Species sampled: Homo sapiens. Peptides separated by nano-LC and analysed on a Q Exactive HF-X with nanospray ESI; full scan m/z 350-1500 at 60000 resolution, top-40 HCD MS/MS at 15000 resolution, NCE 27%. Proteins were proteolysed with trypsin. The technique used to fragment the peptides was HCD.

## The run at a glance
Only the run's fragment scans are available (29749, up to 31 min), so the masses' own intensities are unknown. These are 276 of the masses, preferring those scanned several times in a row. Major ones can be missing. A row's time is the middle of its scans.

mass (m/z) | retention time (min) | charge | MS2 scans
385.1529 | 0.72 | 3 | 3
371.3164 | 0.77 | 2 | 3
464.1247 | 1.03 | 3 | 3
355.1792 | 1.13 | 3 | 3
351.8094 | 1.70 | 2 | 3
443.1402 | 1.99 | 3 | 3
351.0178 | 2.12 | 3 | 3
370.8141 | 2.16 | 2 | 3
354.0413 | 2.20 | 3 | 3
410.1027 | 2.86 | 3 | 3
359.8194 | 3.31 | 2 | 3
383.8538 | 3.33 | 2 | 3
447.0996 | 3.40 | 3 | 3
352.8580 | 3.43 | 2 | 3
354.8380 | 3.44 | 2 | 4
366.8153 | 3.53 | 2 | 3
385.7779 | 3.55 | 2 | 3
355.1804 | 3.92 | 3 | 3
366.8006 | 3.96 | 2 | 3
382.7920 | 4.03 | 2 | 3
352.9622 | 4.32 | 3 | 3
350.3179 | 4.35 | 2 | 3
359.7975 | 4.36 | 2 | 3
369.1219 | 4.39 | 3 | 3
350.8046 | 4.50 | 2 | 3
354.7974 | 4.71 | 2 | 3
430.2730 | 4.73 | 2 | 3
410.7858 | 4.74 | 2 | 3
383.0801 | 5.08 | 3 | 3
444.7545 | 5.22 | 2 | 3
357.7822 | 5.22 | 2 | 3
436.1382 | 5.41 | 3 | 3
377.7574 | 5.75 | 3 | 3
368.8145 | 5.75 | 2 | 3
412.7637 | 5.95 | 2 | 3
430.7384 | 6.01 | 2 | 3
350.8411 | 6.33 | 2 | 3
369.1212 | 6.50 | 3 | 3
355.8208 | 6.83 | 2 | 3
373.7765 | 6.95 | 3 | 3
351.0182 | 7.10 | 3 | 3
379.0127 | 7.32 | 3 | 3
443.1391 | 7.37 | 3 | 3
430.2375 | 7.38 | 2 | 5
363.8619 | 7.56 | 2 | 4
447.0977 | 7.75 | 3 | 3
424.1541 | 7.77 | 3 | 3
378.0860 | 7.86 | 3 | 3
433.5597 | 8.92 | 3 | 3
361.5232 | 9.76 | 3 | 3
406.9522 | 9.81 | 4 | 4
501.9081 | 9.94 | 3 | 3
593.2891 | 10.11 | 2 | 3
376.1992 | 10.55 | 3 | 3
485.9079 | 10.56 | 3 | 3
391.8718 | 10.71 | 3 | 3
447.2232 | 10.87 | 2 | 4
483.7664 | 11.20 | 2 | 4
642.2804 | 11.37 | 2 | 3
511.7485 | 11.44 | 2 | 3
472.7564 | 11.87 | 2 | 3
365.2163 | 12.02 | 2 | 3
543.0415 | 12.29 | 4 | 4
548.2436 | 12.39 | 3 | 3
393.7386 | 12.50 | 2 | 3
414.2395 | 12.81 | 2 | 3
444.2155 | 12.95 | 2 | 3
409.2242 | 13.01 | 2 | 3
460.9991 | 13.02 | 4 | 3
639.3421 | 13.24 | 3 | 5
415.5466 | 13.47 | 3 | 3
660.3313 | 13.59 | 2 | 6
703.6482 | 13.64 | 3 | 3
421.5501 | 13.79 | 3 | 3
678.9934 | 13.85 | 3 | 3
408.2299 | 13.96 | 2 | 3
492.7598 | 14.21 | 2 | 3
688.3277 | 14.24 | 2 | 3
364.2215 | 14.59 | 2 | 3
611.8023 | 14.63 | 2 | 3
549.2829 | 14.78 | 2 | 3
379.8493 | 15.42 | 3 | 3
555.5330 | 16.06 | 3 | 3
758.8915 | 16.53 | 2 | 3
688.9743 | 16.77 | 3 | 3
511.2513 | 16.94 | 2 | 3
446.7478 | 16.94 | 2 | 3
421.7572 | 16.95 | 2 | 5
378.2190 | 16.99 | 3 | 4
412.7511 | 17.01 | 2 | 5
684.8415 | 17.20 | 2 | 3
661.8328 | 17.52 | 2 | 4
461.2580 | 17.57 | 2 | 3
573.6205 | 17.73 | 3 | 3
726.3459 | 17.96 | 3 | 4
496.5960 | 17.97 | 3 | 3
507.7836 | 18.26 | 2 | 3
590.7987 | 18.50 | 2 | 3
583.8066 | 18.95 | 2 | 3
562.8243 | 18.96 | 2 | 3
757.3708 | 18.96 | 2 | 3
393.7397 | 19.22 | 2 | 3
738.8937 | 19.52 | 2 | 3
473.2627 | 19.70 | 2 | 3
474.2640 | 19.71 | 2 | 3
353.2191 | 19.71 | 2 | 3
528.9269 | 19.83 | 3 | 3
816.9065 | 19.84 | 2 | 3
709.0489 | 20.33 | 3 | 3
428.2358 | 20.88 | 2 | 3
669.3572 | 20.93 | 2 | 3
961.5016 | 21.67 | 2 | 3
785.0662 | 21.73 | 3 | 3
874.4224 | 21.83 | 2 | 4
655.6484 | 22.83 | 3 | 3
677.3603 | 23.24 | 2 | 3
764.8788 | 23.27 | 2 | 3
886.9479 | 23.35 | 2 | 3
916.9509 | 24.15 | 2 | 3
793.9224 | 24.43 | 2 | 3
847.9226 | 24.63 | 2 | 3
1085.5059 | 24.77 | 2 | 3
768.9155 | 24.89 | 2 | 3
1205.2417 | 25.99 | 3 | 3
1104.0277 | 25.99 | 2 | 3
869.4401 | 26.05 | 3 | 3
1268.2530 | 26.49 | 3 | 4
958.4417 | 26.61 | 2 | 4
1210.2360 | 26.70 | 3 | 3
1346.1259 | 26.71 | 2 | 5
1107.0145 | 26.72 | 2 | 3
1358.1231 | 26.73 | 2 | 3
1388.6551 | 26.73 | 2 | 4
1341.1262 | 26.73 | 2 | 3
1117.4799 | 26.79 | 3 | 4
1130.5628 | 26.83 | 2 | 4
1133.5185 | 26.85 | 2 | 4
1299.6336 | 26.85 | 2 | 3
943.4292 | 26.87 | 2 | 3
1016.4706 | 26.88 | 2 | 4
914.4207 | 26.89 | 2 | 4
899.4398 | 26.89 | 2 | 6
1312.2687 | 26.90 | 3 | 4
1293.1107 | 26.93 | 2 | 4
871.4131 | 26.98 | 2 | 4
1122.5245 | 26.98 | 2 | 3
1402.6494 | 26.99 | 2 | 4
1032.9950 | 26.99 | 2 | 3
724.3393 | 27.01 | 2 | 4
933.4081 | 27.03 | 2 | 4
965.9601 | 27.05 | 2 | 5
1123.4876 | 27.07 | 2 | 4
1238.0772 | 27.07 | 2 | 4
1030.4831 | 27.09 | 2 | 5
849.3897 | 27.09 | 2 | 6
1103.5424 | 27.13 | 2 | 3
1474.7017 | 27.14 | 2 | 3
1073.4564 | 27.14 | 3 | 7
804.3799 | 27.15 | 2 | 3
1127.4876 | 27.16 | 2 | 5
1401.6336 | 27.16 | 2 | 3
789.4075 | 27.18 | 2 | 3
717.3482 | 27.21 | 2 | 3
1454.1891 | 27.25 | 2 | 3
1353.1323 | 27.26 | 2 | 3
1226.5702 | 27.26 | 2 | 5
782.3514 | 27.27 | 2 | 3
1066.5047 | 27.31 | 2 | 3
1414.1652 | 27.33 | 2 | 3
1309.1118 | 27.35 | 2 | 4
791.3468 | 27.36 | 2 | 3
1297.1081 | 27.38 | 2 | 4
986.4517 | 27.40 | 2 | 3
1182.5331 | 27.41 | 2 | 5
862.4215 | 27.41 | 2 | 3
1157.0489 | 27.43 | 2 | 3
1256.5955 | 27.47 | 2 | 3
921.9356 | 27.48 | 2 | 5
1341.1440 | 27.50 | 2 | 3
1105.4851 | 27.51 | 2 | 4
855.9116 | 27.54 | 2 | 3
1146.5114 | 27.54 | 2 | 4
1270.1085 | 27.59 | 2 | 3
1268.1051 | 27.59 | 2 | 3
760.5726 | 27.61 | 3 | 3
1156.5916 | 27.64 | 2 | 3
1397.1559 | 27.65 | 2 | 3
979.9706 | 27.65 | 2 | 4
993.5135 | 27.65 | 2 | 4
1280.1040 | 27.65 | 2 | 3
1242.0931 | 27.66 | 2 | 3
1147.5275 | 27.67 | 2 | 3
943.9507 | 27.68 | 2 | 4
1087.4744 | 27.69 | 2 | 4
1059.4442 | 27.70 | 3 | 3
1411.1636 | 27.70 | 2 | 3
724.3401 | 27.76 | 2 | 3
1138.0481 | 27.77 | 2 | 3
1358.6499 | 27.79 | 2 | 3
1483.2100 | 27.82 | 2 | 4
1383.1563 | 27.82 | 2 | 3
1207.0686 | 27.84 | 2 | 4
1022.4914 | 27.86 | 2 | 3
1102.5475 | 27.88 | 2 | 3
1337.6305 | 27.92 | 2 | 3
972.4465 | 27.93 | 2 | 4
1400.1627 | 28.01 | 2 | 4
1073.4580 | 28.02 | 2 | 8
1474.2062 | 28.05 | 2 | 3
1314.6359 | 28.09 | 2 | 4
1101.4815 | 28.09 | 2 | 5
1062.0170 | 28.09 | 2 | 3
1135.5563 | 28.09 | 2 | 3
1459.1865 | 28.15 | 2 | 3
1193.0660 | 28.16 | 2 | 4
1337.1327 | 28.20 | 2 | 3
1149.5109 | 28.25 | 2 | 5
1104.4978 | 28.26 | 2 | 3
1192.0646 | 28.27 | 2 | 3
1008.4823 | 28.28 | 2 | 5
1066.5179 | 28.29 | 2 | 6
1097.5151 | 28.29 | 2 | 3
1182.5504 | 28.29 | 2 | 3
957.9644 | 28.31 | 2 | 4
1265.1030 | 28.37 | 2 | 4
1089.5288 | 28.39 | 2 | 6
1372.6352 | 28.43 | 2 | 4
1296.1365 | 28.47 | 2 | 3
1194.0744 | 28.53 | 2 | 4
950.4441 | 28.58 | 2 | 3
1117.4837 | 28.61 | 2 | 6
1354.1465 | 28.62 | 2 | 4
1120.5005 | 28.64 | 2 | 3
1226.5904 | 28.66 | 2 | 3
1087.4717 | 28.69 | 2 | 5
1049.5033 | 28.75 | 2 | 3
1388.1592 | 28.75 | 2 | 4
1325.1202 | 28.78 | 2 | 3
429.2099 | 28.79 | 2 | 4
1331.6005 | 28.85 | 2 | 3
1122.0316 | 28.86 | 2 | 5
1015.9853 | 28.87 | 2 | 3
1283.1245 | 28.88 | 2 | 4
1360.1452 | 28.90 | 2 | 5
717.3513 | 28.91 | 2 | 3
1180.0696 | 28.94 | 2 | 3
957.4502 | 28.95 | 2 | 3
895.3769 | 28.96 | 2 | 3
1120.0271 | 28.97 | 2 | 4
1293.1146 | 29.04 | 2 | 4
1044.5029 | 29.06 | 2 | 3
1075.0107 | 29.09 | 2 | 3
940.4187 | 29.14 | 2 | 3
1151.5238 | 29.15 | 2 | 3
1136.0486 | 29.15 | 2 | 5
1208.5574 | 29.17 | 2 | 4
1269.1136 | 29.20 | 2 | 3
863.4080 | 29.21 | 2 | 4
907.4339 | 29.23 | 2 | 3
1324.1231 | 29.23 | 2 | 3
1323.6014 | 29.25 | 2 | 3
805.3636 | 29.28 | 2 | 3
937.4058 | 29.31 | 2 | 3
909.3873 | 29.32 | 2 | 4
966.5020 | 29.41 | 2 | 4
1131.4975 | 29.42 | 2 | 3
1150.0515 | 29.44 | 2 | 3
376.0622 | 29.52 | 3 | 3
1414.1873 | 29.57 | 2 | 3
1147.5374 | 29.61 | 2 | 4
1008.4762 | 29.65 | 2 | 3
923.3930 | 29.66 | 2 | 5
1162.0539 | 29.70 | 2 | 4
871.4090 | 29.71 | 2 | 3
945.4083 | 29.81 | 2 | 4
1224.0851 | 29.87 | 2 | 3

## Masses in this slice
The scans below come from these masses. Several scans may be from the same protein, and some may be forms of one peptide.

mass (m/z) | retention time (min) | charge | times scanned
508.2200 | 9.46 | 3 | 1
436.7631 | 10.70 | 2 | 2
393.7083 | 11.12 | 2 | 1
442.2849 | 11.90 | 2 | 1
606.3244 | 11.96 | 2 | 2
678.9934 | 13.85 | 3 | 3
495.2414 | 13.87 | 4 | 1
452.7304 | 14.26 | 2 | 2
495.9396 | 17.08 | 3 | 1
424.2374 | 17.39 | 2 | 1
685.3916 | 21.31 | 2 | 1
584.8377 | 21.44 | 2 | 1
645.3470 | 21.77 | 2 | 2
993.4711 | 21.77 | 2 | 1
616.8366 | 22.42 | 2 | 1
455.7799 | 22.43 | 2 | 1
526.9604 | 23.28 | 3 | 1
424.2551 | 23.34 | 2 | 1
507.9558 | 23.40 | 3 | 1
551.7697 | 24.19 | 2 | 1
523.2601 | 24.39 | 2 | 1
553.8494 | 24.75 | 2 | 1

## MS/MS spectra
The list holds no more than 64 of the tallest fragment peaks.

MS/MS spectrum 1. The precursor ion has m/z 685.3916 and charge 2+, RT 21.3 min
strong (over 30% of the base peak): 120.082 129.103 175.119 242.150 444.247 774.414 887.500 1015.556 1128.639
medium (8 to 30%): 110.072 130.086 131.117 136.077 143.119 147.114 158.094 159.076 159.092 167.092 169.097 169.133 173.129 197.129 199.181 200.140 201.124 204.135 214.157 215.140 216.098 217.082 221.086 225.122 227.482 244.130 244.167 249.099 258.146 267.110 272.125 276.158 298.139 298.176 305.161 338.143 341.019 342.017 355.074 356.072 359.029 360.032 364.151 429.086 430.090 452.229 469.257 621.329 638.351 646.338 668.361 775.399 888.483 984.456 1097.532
Possible peptides:
#1 IQLQIQETLQR, moderate
Identified fragments: 158.094 y1-17, 175.119 y1, 214.157 a2, 225.122 b2-17, 242.150 b2, 774.414 y6, 887.500 y7, 1015.556 y8, 1128.639 y9

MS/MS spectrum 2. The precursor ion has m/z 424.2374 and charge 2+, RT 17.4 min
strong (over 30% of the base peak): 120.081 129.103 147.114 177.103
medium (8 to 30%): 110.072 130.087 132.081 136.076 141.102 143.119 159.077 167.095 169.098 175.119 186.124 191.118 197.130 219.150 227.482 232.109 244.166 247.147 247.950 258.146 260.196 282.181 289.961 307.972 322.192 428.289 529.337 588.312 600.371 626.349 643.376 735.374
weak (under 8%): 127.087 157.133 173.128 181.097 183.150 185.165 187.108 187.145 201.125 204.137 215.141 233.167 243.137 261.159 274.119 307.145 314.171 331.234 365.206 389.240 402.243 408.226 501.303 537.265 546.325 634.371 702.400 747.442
Possible peptides:
#1 (cam)-FNTPALK, high
Identified fragments: 120.081 F immonium, 129.103 y1-18, 130.087 y1-17, 147.114 y1, 177.103 a1, 260.196 y2, 282.181 internal-PAL, 322.192 y6^2, 331.234 y3, 428.289 y4, 529.337 y5, 626.349 y6-17, 643.376 y6

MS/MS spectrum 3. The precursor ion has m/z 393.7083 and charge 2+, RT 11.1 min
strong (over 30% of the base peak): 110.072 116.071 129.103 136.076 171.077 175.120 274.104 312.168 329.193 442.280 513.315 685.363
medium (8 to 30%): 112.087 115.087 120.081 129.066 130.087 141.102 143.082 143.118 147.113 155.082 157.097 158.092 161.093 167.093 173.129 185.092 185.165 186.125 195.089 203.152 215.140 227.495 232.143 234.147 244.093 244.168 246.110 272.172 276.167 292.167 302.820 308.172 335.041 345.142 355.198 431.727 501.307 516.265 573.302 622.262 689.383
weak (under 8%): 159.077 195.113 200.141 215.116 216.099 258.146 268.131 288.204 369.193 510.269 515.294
Possible peptides:
#1 TD(cam)AIPGR, moderate
#2 (cam)-TDAIPGR, very low
Identified fragments (first sequence): 112.087 R-17 immonium, 158.092 y1-17, 175.120 y1, 215.116 y2-17, 232.143 y2, 246.110 a2, 274.104 b2, 312.168 y3-17, 329.193 y3, 345.142 b3, 442.280 y4, 513.315 y5, 685.363 y6

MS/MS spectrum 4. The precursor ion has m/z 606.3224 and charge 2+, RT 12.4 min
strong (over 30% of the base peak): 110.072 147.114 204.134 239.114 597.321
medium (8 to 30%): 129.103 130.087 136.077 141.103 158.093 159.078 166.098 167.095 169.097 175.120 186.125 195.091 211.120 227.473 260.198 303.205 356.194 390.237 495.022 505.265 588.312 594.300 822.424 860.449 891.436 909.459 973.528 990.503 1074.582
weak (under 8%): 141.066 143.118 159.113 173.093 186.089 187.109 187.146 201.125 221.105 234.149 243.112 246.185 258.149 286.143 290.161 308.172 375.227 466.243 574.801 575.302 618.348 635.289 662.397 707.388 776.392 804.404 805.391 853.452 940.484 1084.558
Possible peptides: no reliable match

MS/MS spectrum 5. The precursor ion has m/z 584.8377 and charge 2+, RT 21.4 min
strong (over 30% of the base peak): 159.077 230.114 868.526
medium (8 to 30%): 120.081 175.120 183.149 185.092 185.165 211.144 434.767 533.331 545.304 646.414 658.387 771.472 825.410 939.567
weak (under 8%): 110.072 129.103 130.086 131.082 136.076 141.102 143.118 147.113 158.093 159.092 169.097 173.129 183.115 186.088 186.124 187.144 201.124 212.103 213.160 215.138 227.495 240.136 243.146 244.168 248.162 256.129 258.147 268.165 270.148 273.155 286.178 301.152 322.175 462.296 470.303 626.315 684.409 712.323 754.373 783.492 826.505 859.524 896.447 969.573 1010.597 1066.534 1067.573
Possible peptides:
#1 TGAAPIID(cam)VVR, moderate
Identified fragments: 131.082 a2, 141.102 internal-AP-28, 158.093 y1-17, 159.077 b2, 169.097 internal-AP, 175.120 y1, 183.149 internal-PI-28, 211.144 internal-PI, 212.103 b3-18, 230.114 b3, 240.136 internal-AAP, 273.155 a4, 301.152 b4, 434.767 y7^2, 545.304 y4, 658.387 y5, 771.472 y6, 868.526 y7, 939.567 y8, 1010.597 y9

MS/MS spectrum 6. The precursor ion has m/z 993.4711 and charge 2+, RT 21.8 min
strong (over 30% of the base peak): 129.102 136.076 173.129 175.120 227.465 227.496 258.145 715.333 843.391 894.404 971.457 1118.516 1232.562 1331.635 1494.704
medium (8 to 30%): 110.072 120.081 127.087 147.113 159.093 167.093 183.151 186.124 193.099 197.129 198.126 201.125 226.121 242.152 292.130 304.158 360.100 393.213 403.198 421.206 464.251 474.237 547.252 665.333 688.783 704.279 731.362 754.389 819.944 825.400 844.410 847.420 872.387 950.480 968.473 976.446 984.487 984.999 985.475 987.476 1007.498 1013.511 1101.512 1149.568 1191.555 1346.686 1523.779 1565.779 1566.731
Possible peptides:
#1 SLGYAYVNFQQPAD(cam)AER, moderate
#2 SLGYAYVNFQQPADAE(cam)R, very low
Identified fragments (first sequence): 120.081 F immonium, 136.076 Y immonium, 173.129 a2, 175.120 y1, 198.126 internal-QP-28, 201.125 b2, 226.121 internal-QP, 258.145 b3, 292.130 internal-GYA, 304.158 y2, 393.213 a4, 403.198 b4-18, 421.206 b4, 474.237 b5-18, 547.252 y4, 715.333 y6, 754.389 b7, 825.400 y7-18, 843.391 y7, 971.457 y8, 1101.512 y9-17, 1118.516 y9, 1232.562 y10, 1331.635 y11, 1494.704 y12

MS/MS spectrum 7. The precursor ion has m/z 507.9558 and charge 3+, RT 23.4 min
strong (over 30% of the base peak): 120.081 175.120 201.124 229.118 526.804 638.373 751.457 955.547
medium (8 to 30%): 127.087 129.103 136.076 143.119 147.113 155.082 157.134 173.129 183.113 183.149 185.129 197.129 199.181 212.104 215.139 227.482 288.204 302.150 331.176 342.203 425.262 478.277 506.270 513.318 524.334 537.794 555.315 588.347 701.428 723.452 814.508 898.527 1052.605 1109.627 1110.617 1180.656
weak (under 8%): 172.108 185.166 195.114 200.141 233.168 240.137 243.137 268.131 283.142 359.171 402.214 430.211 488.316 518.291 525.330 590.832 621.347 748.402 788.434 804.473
Possible peptides:
#1 VEIAGPGFINVHLR, very high
Identified fragments: 120.081 F immonium, 127.087 internal-GP-28, 155.082 internal-GP, 157.134 internal-IA-28, 175.120 y1, 185.129 internal-IA, 201.124 a2, 212.104 internal-GPG, 229.118 b2, 283.142 internal-AGPG, 288.204 y2, 302.150 internal-PGF, 342.203 b3, 359.171 internal-GPGF, 425.262 y3, 478.277 y8^2, 518.291 y9-17^2, 524.334 y4, 526.804 y9^2, 555.315 y10^2, 590.832 y11^2, 621.347 y5-17, 638.373 y5, 751.457 y6, 898.527 y7, 955.547 y8, 1052.605 y9, 1109.627 y10, 1180.656 y11

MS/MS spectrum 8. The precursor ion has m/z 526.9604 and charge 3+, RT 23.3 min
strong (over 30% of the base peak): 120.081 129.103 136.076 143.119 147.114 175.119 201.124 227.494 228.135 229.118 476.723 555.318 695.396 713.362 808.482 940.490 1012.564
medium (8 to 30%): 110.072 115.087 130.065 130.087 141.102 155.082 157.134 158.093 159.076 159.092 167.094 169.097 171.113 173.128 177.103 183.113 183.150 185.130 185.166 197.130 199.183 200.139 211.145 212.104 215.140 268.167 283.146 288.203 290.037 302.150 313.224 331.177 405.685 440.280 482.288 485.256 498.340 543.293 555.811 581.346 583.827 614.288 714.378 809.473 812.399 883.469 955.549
Compared with scan 7, this peptide measures about 57.01 Da heavier. The peaks in common include scan 7's b2, y1 and y2. Moved by the same mass: that scan's y3 to 482.288, y4 to 581.346, y5 to 695.396, y6 to 808.482, y7 to 955.549.
Possible peptides:
#1 VEIAGPGFINVH(cam)LR, high
Identified fragments: 110.072 H immonium, 120.081 F immonium, 158.093 y1-17, 175.119 y1, 201.124 a2, 212.104 internal-GPG, 229.118 b2, 288.203 y2, 302.150 internal-PGF, 482.288 y3, 555.318 y9^2, 581.346 y4, 583.827 y10^2, 695.396 y5, 808.482 y6, 955.549 y7, 1012.564 y8

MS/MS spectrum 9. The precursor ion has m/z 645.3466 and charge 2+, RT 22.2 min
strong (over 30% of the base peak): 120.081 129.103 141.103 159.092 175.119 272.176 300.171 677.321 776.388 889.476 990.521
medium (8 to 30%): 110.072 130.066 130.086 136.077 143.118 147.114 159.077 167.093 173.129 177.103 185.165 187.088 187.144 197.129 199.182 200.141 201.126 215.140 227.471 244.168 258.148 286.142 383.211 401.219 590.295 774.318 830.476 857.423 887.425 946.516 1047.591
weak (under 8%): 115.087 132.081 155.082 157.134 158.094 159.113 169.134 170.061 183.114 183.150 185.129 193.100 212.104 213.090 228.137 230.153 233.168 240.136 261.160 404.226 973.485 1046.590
Possible peptides:
#1 LWTLVSE(cam)QTR, high
Identified fragments: 158.094 y1-17, 159.092 W immonium, 175.119 y1, 187.144 internal-TL-28, 197.129 internal-TL-18, 215.140 internal-TL, 272.176 a2, 300.171 b2, 383.211 b3-18, 401.219 b3, 404.226 y3, 590.295 y4, 677.321 y5, 776.388 y6, 889.476 y7, 990.521 y8

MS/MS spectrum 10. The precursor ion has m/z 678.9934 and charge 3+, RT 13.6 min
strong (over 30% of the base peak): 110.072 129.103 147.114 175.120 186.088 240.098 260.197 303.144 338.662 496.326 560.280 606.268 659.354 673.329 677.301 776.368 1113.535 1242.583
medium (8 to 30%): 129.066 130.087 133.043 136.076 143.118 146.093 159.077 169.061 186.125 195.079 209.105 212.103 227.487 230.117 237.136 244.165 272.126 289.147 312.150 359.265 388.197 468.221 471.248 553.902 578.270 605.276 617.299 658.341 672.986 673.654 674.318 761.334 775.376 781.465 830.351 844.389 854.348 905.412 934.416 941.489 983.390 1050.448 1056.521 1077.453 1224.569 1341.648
Possible peptides:
#1 QQTQHAVEGDC(cam)D(cam)IHVLK, moderate
Identified fragments: 110.072 H immonium, 129.103 y1-18, 130.087 y1-17, 133.043 C(cam) immonium, 147.114 y1, 209.105 internal-HA, 237.136 internal-HV, 240.098 b2-17, 260.197 y2, 303.144 b5-18^2, 312.150 b5^2, 338.662 b6-18^2, 359.265 y3, 388.197 b7-18^2, 468.221 b4-18, 471.248 y7^2, 496.326 y4, 605.276 b5-18, 606.268 b5-17, 672.986 parent-18^3, 677.301 b6-17, 775.376 y13^2, 776.368 b7-17, 781.465 y6, 830.351 b14-17^2, 905.412 b8-17, 941.489 y7, 1056.521 y8, 1077.453 b10-17, 1113.535 y9, 1224.569 y10-18, 1242.583 y10, 1341.648 y11

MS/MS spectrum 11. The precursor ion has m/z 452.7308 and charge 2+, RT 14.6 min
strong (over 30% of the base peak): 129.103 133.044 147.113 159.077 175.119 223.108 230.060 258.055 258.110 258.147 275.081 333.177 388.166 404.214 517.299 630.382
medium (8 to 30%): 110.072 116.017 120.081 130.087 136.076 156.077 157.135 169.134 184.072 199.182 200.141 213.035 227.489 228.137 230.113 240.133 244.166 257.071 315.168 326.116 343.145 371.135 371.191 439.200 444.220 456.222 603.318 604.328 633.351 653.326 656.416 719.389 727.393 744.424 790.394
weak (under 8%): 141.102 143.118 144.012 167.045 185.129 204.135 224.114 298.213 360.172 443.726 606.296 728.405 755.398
Possible peptides:
#1 C(cam)NLLAE(cam)K, moderate
Identified fragments: 129.103 y1-18, 130.087 y1-17, 133.044 a1, 147.113 y1, 157.135 internal-LA-28, 185.129 internal-LA, 200.141 internal-NL-28, 228.137 internal-NL, 230.113 internal-AE(cam)-28, 257.071 b2-18, 258.055 b2-17, 258.110 internal-AE(cam), 275.081 b2, 298.213 internal-LLA, 315.168 y2-18, 333.177 y2, 360.172 a3, 371.135 b3-17, 371.191 internal-LAE(cam), 388.166 b3, 404.214 y3, 443.726 parent-18^2, 444.220 parent-17^2, 517.299 y4, 630.382 y5, 727.393 y6-17, 744.424 y6

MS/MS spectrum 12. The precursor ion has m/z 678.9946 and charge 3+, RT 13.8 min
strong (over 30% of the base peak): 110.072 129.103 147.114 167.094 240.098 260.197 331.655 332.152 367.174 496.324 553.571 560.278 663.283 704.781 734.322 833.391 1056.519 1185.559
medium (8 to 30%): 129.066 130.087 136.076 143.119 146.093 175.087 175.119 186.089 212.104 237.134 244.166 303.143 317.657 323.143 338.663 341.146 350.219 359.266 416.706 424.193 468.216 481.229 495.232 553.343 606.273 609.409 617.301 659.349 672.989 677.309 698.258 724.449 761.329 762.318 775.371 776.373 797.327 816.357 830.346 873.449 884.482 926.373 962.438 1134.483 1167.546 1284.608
Possible peptides:
#1 QQTQH(cam)AVEGDC(cam)DIHVLK, moderate
Identified fragments: 110.072 H immonium, 129.103 y1-18, 130.087 y1-17, 147.114 y1, 237.134 internal-HV, 240.098 b2-17, 260.197 y2, 331.655 b5-18^2, 332.152 b5-17^2, 341.146 b3-17, 350.219 internal-IHV, 359.266 y3, 367.174 b6-18^2, 416.706 b7-18^2, 424.193 internal-TQH(cam), 468.216 b4-18, 481.229 b8-18^2, 495.232 internal-TQH(cam)A, 496.324 y4, 609.409 y5, 663.283 b5-17, 672.989 parent-18^3, 704.781 b12-18^2, 734.322 b6-17, 761.329 b13-18^2, 775.371 y13^2, 830.346 b14-17^2, 833.391 b7-17, 962.438 b8-17, 1056.519 y9, 1134.483 b10-17, 1167.546 y10-18, 1185.559 y10

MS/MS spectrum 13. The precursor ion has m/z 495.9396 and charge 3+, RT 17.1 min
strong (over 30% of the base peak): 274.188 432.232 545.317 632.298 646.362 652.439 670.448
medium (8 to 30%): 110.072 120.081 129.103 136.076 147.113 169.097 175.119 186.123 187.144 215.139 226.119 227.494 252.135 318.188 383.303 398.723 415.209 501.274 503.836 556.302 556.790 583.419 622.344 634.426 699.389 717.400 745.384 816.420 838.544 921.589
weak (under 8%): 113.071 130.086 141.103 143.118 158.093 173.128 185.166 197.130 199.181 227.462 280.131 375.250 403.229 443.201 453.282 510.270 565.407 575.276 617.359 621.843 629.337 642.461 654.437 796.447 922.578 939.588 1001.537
Possible peptides:
#1 GSVIQK(cam)ALGGEDVR, high
Identified fragments: 158.093 y1-17, 175.119 y1, 226.119 b3-18, 274.188 y2, 501.274 y9^2, 556.302 y10-18^2, 556.790 y10-17^2, 575.276 y5, 621.843 y11^2, 622.344 y11^2+i, 632.298 y6, 745.384 y7, 816.420 y8, 1001.537 y9

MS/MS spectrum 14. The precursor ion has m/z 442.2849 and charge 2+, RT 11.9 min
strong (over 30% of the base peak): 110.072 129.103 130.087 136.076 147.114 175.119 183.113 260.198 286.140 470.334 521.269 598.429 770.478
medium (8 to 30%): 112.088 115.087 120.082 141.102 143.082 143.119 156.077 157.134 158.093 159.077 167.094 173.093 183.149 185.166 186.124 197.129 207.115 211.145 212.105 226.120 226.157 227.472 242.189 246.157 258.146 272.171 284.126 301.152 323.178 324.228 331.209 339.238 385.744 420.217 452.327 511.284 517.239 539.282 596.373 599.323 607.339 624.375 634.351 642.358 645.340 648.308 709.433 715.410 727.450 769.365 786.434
Possible peptides: no reliable match

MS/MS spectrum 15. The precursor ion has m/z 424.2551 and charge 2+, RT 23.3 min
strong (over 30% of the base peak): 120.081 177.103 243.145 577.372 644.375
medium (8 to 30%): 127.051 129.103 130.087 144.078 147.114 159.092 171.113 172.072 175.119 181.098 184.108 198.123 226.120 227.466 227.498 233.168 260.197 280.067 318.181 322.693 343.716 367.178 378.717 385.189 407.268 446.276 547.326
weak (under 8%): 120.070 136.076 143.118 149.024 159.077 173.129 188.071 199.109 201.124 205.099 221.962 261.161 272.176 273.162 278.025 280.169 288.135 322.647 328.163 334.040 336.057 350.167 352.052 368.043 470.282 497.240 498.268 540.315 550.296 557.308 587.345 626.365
Possible peptides:
#1 (cam)-NVGIFLK, high
Identified fragments: 120.081 F immonium, 129.103 y1-18, 130.087 y1-17, 144.078 a1, 147.114 y1, 172.072 b1, 243.145 a2, 260.197 y2, 318.181 internal-GIF, 328.163 b3, 407.268 y3, 577.372 y5

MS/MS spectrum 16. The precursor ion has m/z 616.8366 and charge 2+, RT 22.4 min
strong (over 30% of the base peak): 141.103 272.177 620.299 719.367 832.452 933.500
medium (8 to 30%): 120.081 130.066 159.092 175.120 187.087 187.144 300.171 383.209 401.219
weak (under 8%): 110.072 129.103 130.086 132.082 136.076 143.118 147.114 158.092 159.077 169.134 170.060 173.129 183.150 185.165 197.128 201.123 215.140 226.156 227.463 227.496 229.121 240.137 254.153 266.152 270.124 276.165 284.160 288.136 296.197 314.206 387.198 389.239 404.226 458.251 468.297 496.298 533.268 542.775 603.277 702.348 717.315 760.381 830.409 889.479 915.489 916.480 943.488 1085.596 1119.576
Relative to scan 9, this peptide measures about 57.02 Da lighter. Recurring here: that scan's b2, b3, y1 and y3. Shifted by that mass: scan 9's y4 to 533.268, y5 to 620.299, y6 to 719.367, y7 to 832.452, y8 to 933.500.
Possible peptides:
#1 LWTLVSEQTR, very high
Identified fragments: 158.092 y1-17, 159.092 W immonium, 175.120 y1, 187.144 internal-TL-28, 197.128 internal-TL-18, 215.140 internal-TL, 270.124 internal-WT-18, 272.177 a2, 276.165 y2, 288.136 internal-WT, 296.197 internal-TLV-18, 300.171 b2, 314.206 internal-TLV, 383.209 b3-18, 387.198 y3-17, 401.219 b3, 404.226 y3, 458.251 y8-18^2, 496.298 b4-18, 533.268 y4, 603.277 y5-17, 620.299 y5, 702.348 y6-17, 719.367 y6, 832.452 y7, 915.489 y8-18, 916.480 y8-17, 933.500 y8, 1119.576 y9

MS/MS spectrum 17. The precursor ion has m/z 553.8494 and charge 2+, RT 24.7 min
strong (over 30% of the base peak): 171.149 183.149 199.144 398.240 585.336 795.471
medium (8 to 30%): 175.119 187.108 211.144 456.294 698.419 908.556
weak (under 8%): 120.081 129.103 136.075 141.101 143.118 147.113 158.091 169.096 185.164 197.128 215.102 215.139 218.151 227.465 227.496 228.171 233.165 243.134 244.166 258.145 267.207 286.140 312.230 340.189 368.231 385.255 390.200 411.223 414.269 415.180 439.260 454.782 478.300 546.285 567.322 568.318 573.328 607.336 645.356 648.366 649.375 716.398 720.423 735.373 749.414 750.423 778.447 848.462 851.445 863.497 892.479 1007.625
Possible peptides:
#1 VVLPIEAPIR, very high
Identified fragments: 141.101 internal-AP-28, 158.091 y1-17, 169.096 internal-AP, 171.149 a2, 175.119 y1, 183.149 internal-LP-28, 199.144 b2, 211.144 internal-LP, 215.139 internal-IE-28, 243.134 internal-IE, 312.230 b3, 340.189 internal-PIE, 368.231 y3-17, 385.255 y3, 398.240 y7^2, 411.223 internal-PIEA, 454.782 y8^2, 456.294 y4, 567.322 y5-18, 585.336 y5, 698.419 y6, 778.447 y7-17, 795.471 y7, 908.556 y8, 1007.625 y9

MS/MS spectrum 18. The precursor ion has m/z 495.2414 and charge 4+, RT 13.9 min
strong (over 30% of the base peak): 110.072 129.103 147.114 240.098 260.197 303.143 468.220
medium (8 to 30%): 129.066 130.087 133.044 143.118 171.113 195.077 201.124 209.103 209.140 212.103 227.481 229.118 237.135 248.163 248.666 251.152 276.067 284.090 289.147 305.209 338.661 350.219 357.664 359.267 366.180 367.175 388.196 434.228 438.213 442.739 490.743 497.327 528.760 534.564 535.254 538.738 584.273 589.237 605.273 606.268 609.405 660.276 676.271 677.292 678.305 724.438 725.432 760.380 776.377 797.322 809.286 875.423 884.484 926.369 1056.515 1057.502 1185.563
Possible peptides:
#1 QQTQHAVEGDC(cam)DIHVLK, very high
Identified fragments: 110.072 H immonium, 129.103 y1-18, 130.087 y1-17, 133.044 C(cam) immonium, 143.118 internal-AV-28, 147.114 y1, 171.113 internal-AV, 201.124 internal-VE-28, 209.103 internal-HA, 209.140 internal-HV-28, 229.118 internal-VE, 237.135 internal-HV, 240.098 b2-17, 248.666 y4^2, 251.152 internal-IH, 260.197 y2, 276.067 internal-DC(cam), 303.143 b5-18^2, 305.209 y5^2, 338.661 b6-18^2, 350.219 internal-IHV, 359.267 y3, 366.180 internal-DIH, 367.175 internal-TQH, 388.196 b7-18^2, 434.228 y7-17^2, 438.213 internal-TQHA, 442.739 y7^2, 468.220 b4-18, 490.743 parent-18^4, 528.760 y9^2, 538.738 b10-18^2, 584.273 y10-18^2, 605.273 b5-18, 606.268 b5-17, 609.405 y5, 676.271 b12-18^2, 677.292 b6-17, 724.438 y6, 776.377 b7-17, 1056.515 y9, 1185.563 y10

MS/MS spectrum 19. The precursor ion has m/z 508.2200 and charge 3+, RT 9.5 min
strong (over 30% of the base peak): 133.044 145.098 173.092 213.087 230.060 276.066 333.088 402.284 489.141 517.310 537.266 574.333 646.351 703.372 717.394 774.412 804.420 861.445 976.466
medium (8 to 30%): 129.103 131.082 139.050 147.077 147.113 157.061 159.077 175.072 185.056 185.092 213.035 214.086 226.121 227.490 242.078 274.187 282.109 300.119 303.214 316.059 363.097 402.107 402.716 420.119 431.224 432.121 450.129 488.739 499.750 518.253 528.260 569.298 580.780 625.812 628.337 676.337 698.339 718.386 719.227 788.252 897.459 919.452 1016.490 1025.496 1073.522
Possible peptides:
#1 C(cam)DSSPD(cam)SAEDVRK, moderate
#2 C(cam)DSSPDSAE(cam)DVRK, very low
Identified fragments (first sequence): 129.103 y1-18, 131.082 internal-SA-28, 133.044 a1, 147.077 internal-SS-28, 147.113 y1, 157.061 internal-SS-18, 159.077 internal-SA, 175.072 internal-SS, 185.092 internal-SP, 276.066 b2, 303.214 y2, 363.097 b3, 402.284 y3, 402.716 y7^2, 432.121 b4-18, 450.129 b4, 488.739 y8^2, 517.310 y4, 528.260 y9-18^2, 537.266 y9^2, 580.780 y10^2, 628.337 y5-18, 646.351 y5, 717.394 y6, 719.227 b6, 788.252 b7-18, 804.420 y7, 976.466 y8, 1073.522 y9

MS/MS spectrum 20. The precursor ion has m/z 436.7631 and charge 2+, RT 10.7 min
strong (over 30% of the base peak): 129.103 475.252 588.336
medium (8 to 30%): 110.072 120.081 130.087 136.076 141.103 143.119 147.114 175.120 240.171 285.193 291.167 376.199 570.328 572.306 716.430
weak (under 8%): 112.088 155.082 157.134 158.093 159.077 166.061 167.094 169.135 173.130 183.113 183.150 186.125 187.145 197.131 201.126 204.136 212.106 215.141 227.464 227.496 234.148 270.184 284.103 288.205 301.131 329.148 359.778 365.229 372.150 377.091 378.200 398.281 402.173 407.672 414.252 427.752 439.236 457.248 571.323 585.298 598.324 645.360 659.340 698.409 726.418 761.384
Possible peptides:
#1 (cam)-VKLPSGSK, high
Identified fragments: 129.103 a1, 130.087 y1-17, 147.114 y1, 234.148 y2, 285.193 b2, 291.167 y3, 329.148 internal-PSGS, 378.200 y4, 398.281 b3, 457.248 y5-18, 475.252 y5, 570.328 y6-18, 588.336 y6, 716.430 y7, 726.418 b7

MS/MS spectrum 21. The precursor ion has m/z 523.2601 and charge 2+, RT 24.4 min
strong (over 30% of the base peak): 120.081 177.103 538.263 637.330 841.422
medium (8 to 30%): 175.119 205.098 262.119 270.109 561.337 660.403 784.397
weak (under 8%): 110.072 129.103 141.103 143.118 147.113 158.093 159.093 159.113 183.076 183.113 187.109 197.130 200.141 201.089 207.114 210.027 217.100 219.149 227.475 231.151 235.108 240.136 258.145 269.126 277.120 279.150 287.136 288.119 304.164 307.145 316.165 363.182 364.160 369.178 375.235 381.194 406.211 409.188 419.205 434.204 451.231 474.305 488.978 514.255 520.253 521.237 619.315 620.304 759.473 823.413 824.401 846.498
Possible peptides:
#1 GFGFVSFER, very high
Identified fragments: 120.081 F immonium, 158.093 y1-17, 159.113 internal-VS-28, 175.119 y1, 177.103 a2, 187.109 internal-VS, 205.098 b2, 207.114 internal-SF-28, 235.108 internal-SF, 262.119 b3, 277.120 internal-FE, 287.136 y2-17, 304.164 y2, 381.194 a4, 409.188 b4, 434.204 y3-17, 451.231 y3, 514.255 parent-18^2, 520.253 y4-18, 521.237 y4-17, 538.263 y4, 619.315 y5-18, 620.304 y5-17, 637.330 y5, 784.397 y6, 823.413 y7-18, 824.401 y7-17, 841.422 y7

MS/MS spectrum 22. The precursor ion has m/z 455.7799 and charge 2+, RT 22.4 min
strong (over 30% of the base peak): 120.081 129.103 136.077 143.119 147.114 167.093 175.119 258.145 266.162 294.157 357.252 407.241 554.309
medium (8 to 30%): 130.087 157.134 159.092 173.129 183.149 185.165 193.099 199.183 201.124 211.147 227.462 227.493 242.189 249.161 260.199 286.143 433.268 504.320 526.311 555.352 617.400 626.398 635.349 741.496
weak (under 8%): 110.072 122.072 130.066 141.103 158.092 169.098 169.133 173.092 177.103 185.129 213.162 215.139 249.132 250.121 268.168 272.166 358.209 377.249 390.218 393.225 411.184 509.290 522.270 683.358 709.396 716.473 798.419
Possible peptides:
#1 (cam)-HVLFPLK, low
#2 H(cam)VLFPLK, very low
Identified fragments (first sequence): 110.072 H immonium, 120.081 F immonium, 129.103 y1-18, 130.087 y1-17, 147.114 y1, 167.093 a1, 183.149 internal-PL-28, 185.165 internal-VL-28, 211.147 internal-PL, 213.162 internal-VL, 242.189 y2-18, 260.199 y2, 266.162 a2, 294.157 b2, 357.252 y3, 407.241 b3, 504.320 y4, 554.309 b4, 617.400 y5, 716.473 y6

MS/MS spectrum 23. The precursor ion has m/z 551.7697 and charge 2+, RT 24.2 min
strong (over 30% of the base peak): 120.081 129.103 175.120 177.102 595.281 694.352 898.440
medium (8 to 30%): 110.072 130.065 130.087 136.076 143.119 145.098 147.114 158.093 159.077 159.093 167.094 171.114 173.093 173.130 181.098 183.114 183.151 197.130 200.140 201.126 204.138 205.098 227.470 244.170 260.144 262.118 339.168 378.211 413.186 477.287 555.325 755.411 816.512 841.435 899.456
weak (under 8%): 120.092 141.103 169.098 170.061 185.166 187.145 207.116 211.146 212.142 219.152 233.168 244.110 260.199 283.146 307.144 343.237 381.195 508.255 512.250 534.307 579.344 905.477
Against scan 21, the neutral mass is about 57.02 Da heavier. Shared peaks include that scan's b2, b3 and y1. Shifted by that mass: that scan's y5 to 694.352, y7 to 898.440.
Possible peptides:
#1 GFGFVSFE(cam)R, moderate
Identified fragments: 120.081 F immonium, 158.093 y1-17, 175.120 y1, 177.102 a2, 205.098 b2, 244.110 b3-18, 262.118 b3, 339.168 y5-17^2, 508.255 b5, 595.281 b6, 694.352 y5, 898.440 y7

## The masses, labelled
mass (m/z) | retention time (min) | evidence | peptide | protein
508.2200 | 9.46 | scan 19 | C(cam)DSSPD(cam)SAEDVRK (site uncertain) | AHSG of Bos taurus, a contaminant
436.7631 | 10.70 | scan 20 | (cam)-VKLPSGSK | RPL8
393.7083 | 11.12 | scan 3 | TD(cam)AIPGR (site uncertain) | MT-CO2
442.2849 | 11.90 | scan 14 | unknown | -
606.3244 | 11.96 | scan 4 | unknown | -
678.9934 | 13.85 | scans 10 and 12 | QQTQH(cam)AVEGDC(cam)DIHVLK (uncertain) | AHSG of Bos taurus, a contaminant, if the peptide is right
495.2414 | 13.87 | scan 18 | QQTQHAVEGDC(cam)DIHVLK | AHSG of Bos taurus, a contaminant
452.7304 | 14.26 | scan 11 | C(cam)NLLAE(cam)K (uncertain) | AHSG of Bos taurus, a contaminant, if the peptide is right
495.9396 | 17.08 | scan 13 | GSVIQK(cam)ALGGEDVR | AHSG of Bos taurus, a contaminant
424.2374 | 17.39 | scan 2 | (cam)-FNTPALK | YARS1
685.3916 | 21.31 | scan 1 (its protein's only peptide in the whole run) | IQLQIQETLQR (uncertain) | NUP155, if the peptide is right (rests on one peptide)
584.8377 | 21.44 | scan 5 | TGAAPIID(cam)VVR (uncertain) | RPL27A, if the peptide is right
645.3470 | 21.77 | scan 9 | LWTLVSE(cam)QTR | RPL27A
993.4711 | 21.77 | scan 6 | SLGYAYVNFQQPAD(cam)AER (uncertain) | PABPC1 (or a close relative), if the peptide is right
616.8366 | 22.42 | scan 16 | LWTLVSEQTR | RPL27A
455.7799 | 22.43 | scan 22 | (cam)-HVLFPLK (site uncertain) | YARS1
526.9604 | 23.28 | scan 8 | VEIAGPGFINVH(cam)LR | RARS1
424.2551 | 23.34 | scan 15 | (cam)-NVGIFLK | SUPT16H
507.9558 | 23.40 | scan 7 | VEIAGPGFINVHLR | RARS1
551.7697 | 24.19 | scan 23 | GFGFVSFE(cam)R (uncertain) | PABPC1 (or a close relative), if the peptide is right
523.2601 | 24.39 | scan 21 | GFGFVSFER | PABPC1 (or a close relative)
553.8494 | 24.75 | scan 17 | VVLPIEAPIR | MT-CO2

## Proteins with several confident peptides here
- Scans 2 and 22: 2 peptides of Tyrosine--tRNA ligase, cytoplasmic (YARS1, P54577). These scans cover residues 266-272 and 328-334 of its 528 residues.
- Scans 3 and 17: 2 peptides of Cytochrome c oxidase subunit 2 (MT-CO2, P00403). These scans cover residues 142-151 and 172-178 of its 227 residues.
- Scans 13, 18 and 19: 3 peptides of Alpha-2-HS-glycoprotein (AHSG, P12763, Bos taurus), a common contaminant. These scans cover residues 104-120, 132-144 and 232-245 of its 359 residues. Scans 10, 11 and 12 may belong here too.